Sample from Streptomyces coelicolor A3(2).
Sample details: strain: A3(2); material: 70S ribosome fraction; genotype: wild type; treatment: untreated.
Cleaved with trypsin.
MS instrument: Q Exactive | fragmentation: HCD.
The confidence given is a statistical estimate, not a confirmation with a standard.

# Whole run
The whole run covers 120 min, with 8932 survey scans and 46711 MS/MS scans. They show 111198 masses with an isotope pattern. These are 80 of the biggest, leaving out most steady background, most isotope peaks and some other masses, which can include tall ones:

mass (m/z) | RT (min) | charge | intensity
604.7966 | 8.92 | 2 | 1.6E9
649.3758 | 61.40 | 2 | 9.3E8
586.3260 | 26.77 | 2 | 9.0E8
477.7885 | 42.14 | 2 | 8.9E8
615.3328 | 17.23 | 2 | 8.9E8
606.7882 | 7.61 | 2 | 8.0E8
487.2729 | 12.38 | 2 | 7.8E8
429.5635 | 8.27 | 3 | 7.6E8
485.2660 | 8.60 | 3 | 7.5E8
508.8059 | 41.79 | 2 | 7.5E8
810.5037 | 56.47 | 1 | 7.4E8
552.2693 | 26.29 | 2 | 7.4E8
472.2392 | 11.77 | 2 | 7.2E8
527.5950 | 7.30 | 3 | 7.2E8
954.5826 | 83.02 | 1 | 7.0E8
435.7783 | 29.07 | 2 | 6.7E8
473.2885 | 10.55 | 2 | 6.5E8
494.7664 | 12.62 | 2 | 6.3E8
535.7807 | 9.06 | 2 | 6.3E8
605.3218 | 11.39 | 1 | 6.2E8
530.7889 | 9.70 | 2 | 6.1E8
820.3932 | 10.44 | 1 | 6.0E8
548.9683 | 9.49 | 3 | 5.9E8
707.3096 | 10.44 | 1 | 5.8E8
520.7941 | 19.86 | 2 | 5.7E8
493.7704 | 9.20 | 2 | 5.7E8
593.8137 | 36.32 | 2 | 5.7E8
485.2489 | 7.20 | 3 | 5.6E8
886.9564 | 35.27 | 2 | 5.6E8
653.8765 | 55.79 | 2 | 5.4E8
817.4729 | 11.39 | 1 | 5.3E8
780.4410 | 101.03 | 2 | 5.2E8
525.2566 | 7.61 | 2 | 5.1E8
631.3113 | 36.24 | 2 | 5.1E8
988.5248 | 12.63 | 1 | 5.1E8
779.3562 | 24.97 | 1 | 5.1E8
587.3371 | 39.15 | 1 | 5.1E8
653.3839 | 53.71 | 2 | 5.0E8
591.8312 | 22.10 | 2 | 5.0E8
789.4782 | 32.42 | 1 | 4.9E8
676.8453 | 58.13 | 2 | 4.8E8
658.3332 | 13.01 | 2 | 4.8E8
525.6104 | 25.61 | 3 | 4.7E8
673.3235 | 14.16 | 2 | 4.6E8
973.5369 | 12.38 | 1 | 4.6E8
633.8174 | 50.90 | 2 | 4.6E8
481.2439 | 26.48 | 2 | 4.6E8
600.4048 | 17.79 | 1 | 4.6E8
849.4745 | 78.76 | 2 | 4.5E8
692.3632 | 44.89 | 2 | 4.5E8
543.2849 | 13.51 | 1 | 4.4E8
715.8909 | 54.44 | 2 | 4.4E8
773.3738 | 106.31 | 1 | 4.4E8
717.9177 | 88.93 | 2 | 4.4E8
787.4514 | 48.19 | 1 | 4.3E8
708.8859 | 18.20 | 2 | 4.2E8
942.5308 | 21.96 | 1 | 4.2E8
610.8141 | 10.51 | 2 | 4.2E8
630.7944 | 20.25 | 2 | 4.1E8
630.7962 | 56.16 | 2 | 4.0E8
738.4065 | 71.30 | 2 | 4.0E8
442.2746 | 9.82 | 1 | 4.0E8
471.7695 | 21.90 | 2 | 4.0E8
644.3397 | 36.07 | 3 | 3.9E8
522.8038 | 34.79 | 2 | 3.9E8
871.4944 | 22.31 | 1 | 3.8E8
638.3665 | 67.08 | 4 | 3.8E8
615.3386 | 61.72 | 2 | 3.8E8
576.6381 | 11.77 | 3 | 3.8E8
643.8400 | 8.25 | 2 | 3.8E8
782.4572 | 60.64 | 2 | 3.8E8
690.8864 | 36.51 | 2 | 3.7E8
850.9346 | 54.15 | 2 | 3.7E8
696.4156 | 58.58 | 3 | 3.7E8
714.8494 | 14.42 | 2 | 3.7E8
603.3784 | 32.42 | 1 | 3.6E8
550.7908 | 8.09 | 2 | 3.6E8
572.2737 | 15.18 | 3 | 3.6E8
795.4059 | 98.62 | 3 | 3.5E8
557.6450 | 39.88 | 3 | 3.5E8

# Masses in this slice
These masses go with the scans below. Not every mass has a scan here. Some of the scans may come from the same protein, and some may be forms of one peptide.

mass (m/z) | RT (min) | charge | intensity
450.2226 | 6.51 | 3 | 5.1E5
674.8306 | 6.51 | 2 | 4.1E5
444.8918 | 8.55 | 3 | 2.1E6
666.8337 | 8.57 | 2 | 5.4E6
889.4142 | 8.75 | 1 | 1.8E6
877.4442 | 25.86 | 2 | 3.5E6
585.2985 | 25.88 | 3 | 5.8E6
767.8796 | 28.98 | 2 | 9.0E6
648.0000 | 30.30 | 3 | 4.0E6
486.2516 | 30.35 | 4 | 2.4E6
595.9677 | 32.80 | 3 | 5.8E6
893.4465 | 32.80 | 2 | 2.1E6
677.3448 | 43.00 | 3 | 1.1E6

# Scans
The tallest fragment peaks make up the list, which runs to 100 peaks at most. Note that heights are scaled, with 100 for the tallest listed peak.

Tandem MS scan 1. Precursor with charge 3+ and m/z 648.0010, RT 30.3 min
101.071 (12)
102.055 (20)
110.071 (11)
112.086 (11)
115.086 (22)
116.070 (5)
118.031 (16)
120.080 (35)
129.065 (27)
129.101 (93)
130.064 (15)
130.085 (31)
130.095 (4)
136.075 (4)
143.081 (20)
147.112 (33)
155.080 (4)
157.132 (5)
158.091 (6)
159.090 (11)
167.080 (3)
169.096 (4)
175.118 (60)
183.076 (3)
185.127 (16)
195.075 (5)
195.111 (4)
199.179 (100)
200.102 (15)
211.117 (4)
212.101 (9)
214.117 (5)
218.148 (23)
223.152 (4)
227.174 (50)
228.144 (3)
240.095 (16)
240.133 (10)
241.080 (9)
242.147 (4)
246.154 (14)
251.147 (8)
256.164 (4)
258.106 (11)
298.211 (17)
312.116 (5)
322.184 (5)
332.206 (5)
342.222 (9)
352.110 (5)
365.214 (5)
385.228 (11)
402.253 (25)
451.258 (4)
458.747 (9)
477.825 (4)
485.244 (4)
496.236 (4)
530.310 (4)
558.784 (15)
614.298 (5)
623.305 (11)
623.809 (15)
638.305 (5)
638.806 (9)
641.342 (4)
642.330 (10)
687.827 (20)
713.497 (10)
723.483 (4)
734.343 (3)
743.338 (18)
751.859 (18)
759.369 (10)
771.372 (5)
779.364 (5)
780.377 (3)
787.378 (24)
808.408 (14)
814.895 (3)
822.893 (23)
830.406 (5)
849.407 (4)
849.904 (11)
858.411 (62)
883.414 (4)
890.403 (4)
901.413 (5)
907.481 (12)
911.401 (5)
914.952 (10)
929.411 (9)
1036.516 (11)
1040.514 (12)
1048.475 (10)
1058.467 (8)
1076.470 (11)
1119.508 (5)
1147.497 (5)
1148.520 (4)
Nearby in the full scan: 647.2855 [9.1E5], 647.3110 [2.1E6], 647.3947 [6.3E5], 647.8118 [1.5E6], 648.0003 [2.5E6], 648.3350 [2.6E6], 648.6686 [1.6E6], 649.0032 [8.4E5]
Proposed sequence: LLAAAQEEAEKEAADARR (99%)
From: Peptide chain release factor 1 (prfA, Q9K4E4)
Matched peaks:
a2	199.18
y16^2	858.41
y1	175.12
b2	227.17
y3	402.25
y14^2	787.38
y15^2	822.89
internal-AA-28	115.09
internal-AA	143.08
y12^2	687.83
immonium E	102.06
y13^2	751.86
y13-17^2	743.34
b3	298.21
internal-LA	185.13
internal-QE-18	240.10
y11^2 M+1	623.81
y10^2	558.78
internal-AQ	200.10
b8-18	808.41
immonium Q	101.07
internal-QE	258.11
y3-17	385.23
y16-17^2	849.90
y11^2	623.31
immonium R-17	112.09
y17^2	914.95
b12^2	642.33
y8^2	458.75
y1-17	158.09
internal-LA-28	157.13
internal-AAA	214.12
y11-18^2	614.30
y7-17	771.37
y6-18	641.34
y16-18^2	849.41
internal-LAA	256.16
internal-AR	228.14

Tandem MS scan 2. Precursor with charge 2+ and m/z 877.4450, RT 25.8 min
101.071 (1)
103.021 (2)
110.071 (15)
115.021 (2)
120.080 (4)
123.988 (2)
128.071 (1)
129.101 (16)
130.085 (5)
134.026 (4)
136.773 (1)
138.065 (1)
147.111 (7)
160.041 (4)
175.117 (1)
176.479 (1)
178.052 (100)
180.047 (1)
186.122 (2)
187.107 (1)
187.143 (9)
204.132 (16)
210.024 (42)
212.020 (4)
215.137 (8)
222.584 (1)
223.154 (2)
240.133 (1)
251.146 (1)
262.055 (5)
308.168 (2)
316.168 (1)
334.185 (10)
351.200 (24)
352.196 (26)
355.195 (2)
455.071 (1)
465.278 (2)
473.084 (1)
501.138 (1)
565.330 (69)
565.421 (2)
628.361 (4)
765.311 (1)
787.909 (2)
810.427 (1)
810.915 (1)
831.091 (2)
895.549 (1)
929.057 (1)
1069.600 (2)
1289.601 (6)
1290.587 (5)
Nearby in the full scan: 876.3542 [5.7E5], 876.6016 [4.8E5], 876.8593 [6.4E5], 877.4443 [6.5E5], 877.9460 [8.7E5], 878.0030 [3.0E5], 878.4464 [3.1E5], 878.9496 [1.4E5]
Proposed sequence: ITHIPTGVVASC(cam)QNEK (90%)
From: Peptide chain release factor 1 (prfA, Q9K4E4)
Matched peaks:
b3	352.20
y1-18	129.10
immonium H	110.07
b3-18	334.19
a2	187.14
b2	215.14
y1	147.11
y12	1289.60
y1-17	130.09
b4	465.28
internal-PTGV	355.20
y6	765.31
immonium Q	101.07

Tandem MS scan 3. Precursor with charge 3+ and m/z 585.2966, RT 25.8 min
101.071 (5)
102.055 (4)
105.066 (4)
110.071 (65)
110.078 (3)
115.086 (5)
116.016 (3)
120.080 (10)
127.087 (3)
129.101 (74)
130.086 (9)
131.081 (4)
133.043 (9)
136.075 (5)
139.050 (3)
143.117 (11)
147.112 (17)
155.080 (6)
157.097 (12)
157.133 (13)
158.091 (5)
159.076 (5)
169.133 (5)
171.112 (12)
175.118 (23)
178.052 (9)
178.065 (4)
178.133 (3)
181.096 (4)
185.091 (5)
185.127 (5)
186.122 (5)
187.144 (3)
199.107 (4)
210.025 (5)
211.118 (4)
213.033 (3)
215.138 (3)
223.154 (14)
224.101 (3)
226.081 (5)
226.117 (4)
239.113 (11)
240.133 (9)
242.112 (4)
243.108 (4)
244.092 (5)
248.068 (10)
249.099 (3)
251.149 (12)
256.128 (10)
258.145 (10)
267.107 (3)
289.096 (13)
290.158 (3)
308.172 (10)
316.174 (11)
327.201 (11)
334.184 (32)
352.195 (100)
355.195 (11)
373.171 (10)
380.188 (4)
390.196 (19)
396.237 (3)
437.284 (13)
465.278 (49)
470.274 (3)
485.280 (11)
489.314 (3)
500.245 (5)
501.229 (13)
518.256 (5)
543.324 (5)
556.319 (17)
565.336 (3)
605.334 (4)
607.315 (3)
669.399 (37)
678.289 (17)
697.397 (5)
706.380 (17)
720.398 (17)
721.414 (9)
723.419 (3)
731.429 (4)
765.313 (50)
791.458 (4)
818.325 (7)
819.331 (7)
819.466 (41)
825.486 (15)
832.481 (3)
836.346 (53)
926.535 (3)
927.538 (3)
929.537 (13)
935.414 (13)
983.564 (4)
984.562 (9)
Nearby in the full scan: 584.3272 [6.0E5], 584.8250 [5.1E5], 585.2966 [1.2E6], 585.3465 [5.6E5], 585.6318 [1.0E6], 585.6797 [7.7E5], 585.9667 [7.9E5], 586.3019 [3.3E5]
The same neutral mass as scan 2, in a different charge state and at about the same time. The peaks in common include scan 2's b2, b3, b4, y1 and y6.
Proposed sequence: ITHIPTGVVASC(cam)QNEK (99%)
From: Peptide chain release factor 1 (prfA, Q9K4E4)
Matched peaks:
b3	352.20
y1-18	129.10
immonium H	110.07
y7	836.35
y6	765.31
b4	465.28
b8	819.47
b3-18	334.18
y3	390.20
y5	678.29
b7	720.40
y1	147.11
internal-HI-28	223.15
a4	437.28
y8	935.41
internal-C(cam)Q	289.10
y4-17	501.23
internal-VA	171.11
internal-GV	157.10
internal-HI	251.15
internal-VA-28	143.12
internal-PTGV	355.20
internal-GVVA	327.20
internal-TH	239.11
y2-18	258.15
internal-SC(cam)	248.07
y3-17	373.17
internal-PTG	256.13
immonium C(cam)	133.04
y1-17	130.09
y7-17	819.33
internal-NE	244.09
internal-NE-18	226.08
immonium Q	101.07
y4-18	500.25
internal-TG	159.08
y4	518.26
internal-PT	199.11
internal-QN	243.11
immonium E	102.06
internal-TH-28	211.12
internal-TG-28	131.08
internal-PT-18	181.10
a2	187.14
b2	215.14

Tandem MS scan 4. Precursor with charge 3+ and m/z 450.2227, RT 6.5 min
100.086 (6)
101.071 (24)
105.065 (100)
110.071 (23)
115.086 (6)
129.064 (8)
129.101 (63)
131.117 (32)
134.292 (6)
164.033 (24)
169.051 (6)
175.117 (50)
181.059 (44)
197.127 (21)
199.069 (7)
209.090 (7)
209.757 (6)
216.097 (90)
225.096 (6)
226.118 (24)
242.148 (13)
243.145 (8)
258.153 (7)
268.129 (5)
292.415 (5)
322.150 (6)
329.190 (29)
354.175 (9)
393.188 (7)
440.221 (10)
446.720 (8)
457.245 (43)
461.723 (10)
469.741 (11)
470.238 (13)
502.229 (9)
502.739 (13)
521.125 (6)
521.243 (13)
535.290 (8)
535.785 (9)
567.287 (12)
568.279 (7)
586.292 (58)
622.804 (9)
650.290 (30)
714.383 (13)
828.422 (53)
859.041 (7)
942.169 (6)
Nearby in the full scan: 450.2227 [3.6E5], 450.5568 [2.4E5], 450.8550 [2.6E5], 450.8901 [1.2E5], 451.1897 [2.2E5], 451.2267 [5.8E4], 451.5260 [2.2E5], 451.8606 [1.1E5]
Proposed sequence: SQLQNKEQAM(ox)R (99%)
From: Peptide chain release factor 1 (prfA, Q9K4E4)
Matched peaks:
b2	216.10
y5-64	586.29
b7	828.42
y1	175.12
b4	457.25
y5	650.29
y3-64	329.19
immonium Q	101.07
y6-64	714.38
b8-17^2	470.24
y4	521.24
y9^2	567.29
b8-18^2	469.74
b4-17	440.22
y8-17^2	502.23
y10-17^2	622.80
y7^2	446.72
y9-64^2	535.29
b2-17	199.07
y3	393.19
y2-64	258.15
y2	322.15

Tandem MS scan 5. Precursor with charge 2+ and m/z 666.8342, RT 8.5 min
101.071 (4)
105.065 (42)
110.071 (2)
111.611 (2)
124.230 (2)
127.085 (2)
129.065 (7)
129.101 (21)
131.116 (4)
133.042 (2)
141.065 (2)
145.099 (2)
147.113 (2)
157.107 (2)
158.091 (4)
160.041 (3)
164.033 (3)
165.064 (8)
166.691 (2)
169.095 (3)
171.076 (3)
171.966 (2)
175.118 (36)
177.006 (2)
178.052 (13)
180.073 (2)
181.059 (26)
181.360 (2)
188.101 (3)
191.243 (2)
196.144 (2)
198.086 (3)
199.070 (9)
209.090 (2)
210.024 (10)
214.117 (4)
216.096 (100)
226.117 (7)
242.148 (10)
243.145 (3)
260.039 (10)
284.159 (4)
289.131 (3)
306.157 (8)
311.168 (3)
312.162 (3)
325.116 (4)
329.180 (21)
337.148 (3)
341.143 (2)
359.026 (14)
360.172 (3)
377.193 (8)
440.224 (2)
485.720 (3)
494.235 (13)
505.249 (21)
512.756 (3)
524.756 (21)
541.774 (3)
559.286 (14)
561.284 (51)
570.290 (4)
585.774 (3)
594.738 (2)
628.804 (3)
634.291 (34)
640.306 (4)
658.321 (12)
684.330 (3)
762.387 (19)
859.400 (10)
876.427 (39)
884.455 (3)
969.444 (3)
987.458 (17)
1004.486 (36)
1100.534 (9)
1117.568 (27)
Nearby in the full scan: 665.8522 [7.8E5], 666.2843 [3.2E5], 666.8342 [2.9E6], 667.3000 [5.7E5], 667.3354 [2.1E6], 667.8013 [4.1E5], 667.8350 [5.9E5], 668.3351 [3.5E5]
Relative to scan 4, this peptide measures about 15.99 Da lighter. Shared peaks include scan 4's b2 and y1. Moved by the same mass, divided by the ion's charge: that scan's y2 to 306.16, y3 to 377.19, y4 to 505.25, y5 to 634.29, y9^2 to 559.29.
Proposed sequence: SQLQNKEQAMR (99%)
From: Peptide chain release factor 1 (prfA, Q9K4E4)
Matched peaks:
b2	216.10
y7	876.43
y8	1004.49
y1	175.12
y5	634.29
y9	1117.57
b3	329.18
y4	505.25
y6	762.39
y8-17	987.46
y9^2	559.29
y8-17^2	494.24
parent-17^2	658.32
internal-QL	242.15
y7-17	859.40
b2-17	199.07
y9-17	1100.53
y3	377.19
y2	306.16
y1-17	158.09
immonium Q	101.07
b2-18	198.09
internal-NK	243.15
b3-18	311.17
a2	188.10
y2-17	289.13
y1-18	157.11

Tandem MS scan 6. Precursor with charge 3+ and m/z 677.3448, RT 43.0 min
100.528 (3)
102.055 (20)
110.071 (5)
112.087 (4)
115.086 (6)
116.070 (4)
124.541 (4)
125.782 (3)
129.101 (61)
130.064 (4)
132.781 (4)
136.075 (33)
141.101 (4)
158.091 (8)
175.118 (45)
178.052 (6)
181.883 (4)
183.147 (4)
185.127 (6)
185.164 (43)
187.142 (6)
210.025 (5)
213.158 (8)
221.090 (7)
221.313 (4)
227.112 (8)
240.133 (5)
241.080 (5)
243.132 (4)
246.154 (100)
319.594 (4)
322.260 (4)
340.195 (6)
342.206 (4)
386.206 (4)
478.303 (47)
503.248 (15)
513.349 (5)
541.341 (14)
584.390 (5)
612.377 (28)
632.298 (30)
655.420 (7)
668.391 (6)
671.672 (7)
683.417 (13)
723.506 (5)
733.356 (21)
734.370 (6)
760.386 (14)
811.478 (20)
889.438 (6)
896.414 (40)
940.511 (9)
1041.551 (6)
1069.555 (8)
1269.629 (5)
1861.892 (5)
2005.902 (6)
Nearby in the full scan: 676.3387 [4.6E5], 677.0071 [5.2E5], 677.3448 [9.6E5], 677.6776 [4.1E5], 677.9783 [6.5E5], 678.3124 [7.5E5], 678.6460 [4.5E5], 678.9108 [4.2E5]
Proposed sequence: SRLLAAAQEEAEKEAADAR selected as M+1 (99%)
From: Peptide chain release factor 1 (prfA, Q9K4E4)
Matched peaks:
y2	246.15
y1	175.12
y6	632.30
b6	612.38
b8	811.48
immonium E	102.06
y5	503.25
y7	760.39
b5	541.34
b7	683.42
b9	940.51
b2-17	227.11
b10	1069.56
y1-17	158.09
a7	655.42
b3-17	340.20
internal-LA	185.13
y8	889.44
b12	1269.63
a5	513.35
b7^2	342.21
immonium R-17	112.09

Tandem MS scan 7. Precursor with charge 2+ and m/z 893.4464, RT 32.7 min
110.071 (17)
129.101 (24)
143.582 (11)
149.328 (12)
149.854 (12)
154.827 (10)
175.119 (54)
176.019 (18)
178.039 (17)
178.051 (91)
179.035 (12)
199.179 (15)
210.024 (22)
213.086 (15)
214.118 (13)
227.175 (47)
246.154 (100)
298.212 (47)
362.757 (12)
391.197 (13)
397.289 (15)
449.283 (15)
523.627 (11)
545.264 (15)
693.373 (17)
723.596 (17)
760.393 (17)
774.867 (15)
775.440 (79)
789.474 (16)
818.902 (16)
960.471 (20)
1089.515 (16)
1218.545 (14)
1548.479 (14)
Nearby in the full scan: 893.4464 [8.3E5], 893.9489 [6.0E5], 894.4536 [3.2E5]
Relative to scan 1, the neutral mass is about 156.10 Da lighter. The peaks in common include scan 1's b2, b3 and y1. Moved by the same mass, divided by the ion's charge: scan 1's y3 to 246.15 (y2 here), y11^2 to 545.26 (y10^2 here).
Proposed sequence: LLAAAQEEAEKEAADAR (99%)
From: Peptide chain release factor 1 (prfA, Q9K4E4)
Matched peaks:
y2	246.15
y1	175.12
b2	227.18
b3	298.21
y9	960.47
y7	760.39
y10	1089.52
y10^2	545.26
a2	199.18
y11	1218.55
internal-AAA	214.12

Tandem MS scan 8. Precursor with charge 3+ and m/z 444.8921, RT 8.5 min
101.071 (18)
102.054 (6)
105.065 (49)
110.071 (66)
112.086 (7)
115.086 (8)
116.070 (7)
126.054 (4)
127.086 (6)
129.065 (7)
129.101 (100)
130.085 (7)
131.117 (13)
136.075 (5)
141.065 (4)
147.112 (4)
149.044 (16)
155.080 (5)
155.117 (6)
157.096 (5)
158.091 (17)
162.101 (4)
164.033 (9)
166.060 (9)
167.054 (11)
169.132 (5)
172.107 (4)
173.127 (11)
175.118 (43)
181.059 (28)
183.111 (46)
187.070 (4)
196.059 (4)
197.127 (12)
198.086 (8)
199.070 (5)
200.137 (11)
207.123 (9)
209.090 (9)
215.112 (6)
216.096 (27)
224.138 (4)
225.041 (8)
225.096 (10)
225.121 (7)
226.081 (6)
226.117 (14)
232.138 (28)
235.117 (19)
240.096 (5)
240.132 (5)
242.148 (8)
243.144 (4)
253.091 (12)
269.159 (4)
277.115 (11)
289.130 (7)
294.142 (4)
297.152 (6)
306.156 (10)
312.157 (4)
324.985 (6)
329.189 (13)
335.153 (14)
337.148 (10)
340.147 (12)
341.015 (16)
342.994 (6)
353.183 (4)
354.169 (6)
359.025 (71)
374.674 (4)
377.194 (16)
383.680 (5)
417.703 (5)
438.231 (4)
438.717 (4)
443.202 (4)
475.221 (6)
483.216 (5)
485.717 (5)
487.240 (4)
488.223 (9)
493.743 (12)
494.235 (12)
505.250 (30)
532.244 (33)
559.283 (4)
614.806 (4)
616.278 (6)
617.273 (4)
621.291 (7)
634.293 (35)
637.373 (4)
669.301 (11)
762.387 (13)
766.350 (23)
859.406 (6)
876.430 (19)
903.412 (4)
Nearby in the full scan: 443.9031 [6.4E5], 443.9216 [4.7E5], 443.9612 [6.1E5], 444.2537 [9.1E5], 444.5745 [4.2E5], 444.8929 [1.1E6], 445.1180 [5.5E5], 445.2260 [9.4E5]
The same neutral mass as scan 5, at another charge and at about the same time. The peaks in common include that scan's y1, y2, y3, y4, y5, y6, y7 and y9^2.
Proposed sequence: SQLQNKEQAMR (99%)
From: Peptide chain release factor 1 (prfA, Q9K4E4)
Matched peaks:
y1	175.12
y5	634.29
y4	505.25
b2	216.10
y7	876.43
immonium Q	101.07
y1-17	158.09
y3	377.19
y6	762.39
y8-17^2	494.24
y8-18^2	493.74
y2	306.16
y4-17	488.22
b2-18	198.09
immonium R-17	112.09
y2-17	289.13
y7-17	859.41
immonium E	102.05
y5-18	616.28
b2-17	199.07
y10-17^2	614.81
y4-18	487.24
y9^2	559.28
y7^2	438.72

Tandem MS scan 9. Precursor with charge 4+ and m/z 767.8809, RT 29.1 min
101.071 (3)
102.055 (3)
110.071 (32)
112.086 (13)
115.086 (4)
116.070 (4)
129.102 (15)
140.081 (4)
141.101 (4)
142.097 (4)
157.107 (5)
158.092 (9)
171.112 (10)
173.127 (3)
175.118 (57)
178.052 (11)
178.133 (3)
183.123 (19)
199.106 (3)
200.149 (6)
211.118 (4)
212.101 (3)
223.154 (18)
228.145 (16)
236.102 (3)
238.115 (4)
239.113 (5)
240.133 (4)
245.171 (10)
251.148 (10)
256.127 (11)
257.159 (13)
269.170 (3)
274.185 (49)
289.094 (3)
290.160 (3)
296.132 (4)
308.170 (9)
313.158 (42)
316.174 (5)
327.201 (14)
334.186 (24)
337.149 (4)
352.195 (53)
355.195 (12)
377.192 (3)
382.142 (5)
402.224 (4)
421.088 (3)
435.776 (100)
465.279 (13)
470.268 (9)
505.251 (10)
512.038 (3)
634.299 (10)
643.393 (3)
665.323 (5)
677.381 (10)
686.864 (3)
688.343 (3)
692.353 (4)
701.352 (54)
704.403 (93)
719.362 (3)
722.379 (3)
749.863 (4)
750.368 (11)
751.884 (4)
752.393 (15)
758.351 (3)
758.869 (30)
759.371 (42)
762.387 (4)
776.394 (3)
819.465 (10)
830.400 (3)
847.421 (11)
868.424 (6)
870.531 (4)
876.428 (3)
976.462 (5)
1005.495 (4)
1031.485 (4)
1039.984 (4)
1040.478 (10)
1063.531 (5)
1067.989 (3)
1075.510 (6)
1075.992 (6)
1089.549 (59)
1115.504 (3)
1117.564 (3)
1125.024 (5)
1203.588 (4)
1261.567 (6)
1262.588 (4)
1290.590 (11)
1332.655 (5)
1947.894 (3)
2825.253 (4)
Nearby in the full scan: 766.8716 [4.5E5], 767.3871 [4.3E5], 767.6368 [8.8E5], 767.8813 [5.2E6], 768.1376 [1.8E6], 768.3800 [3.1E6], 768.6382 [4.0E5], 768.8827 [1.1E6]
Against scan 3, this peptide measures about 1314.63 Da heavier. Recurring here: scan 3's b3, b4 and b8.
Proposed sequence: ITHIPTGVVASC(cam)QN(deam)EKSQLQNKEQAMR (65%); or ITHIPTGVVASC(cam)Q(deam)NEKSQLQNKEQAMR (25%); or ITHIPTGVVASC(cam)QNEKSQLQNKEQAMR selected as M+1 (5%)
From: Peptide chain release factor 1 (prfA, Q9K4E4)
Matched peaks, taking the likeliest candidate:
y1	175.12
b3	352.20
immonium H	110.07
b3-18	334.19
internal-GVVA	327.20
b4	465.28
immonium R-17	112.09
internal-PTGV	355.20
internal-PTG	256.13
y4	505.25
y17^2	1040.48
b8	819.47
y5	634.30
y1-17	158.09
y18^2	1075.99
y1-18	157.11
y11	1332.66
internal-PTG-18	238.12
y6	762.39
y7	876.43
y9	1117.56
immonium Q	101.07
y3	377.19
immonium E	102.06

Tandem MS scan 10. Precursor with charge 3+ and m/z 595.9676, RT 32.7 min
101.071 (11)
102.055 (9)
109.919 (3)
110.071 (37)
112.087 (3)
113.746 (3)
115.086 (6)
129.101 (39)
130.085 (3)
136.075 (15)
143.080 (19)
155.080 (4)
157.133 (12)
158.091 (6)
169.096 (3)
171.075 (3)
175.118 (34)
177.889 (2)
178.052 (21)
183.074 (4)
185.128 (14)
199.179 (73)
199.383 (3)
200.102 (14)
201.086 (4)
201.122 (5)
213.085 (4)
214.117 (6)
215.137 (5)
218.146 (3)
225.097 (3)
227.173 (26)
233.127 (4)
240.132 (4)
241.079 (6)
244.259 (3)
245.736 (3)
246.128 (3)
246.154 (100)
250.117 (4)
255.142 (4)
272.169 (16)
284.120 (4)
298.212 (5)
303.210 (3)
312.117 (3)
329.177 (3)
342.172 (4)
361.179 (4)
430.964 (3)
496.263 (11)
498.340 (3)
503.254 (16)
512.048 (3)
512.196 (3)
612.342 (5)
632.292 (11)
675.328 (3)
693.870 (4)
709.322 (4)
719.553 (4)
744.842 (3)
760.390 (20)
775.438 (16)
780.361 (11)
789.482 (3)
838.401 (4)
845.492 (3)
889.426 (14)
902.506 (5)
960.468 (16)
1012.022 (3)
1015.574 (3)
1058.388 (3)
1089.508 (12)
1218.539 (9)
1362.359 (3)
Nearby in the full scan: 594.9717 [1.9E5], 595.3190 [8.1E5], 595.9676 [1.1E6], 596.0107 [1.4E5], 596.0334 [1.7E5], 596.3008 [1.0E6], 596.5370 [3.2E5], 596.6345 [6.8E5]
The same neutral mass as scan 7, in a different charge state and at about the same time. Shared peaks include that scan's b2, b3, y1, y2, y7, y9, y10 and y11.
Proposed sequence: LLAAAQEEAEKEAADAR (99%)
From: Peptide chain release factor 1 (prfA, Q9K4E4)
Matched peaks:
y2	246.15
a2	199.18
y1	175.12
b2	227.17
y7	760.39
internal-AA	143.08
y5	503.25
y9	960.47
internal-AQ	200.10
internal-LA	185.13
y8	889.43
y10	1089.51
internal-LA-28	157.13
y6	632.29
y15^2	780.36
immonium Q	101.07
immonium E	102.06
y11	1218.54
y1-17	158.09
internal-AA-28	115.09
internal-AAA	214.12
b3	298.21
y3	361.18
internal-EA-18	183.07
internal-AAAQ	342.17
y13^2	709.32
internal-EA	201.09
y14^2	744.84
internal-AEK	329.18
immonium R-17	112.09

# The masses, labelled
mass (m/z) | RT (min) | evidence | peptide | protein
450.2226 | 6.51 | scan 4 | SQLQNKEQAM(ox)R | prfA
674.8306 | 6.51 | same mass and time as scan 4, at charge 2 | SQLQNKEQAM(ox)R | prfA
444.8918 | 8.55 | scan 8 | SQLQNKEQAMR | prfA
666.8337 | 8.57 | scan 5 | SQLQNKEQAMR | prfA
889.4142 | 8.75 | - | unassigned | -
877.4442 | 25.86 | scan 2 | ITHIPTGVVASC(cam)QNEK | prfA
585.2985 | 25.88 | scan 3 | ITHIPTGVVASC(cam)QNEK | prfA
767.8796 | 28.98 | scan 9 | ITHIPTGVVASC(cam)QN(deam)EKSQLQNKEQAMR (modification uncertain) | prfA
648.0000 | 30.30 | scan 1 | LLAAAQEEAEKEAADARR | prfA
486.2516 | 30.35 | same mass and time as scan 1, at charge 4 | LLAAAQEEAEKEAADARR | prfA
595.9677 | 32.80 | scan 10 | LLAAAQEEAEKEAADAR | prfA
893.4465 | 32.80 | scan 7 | LLAAAQEEAEKEAADAR | prfA
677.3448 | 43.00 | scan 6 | SRLLAAAQEEAEKEAADAR selected as M+1 | prfA

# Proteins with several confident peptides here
- Scans 1, 2, 3, 4, 5, 6, 7, 8, 9 and 10: 6 peptides of Peptide chain release factor 1 (prfA, Q9K4E4). These scans cover residues 248-274 and 278-297 of its 358 residues.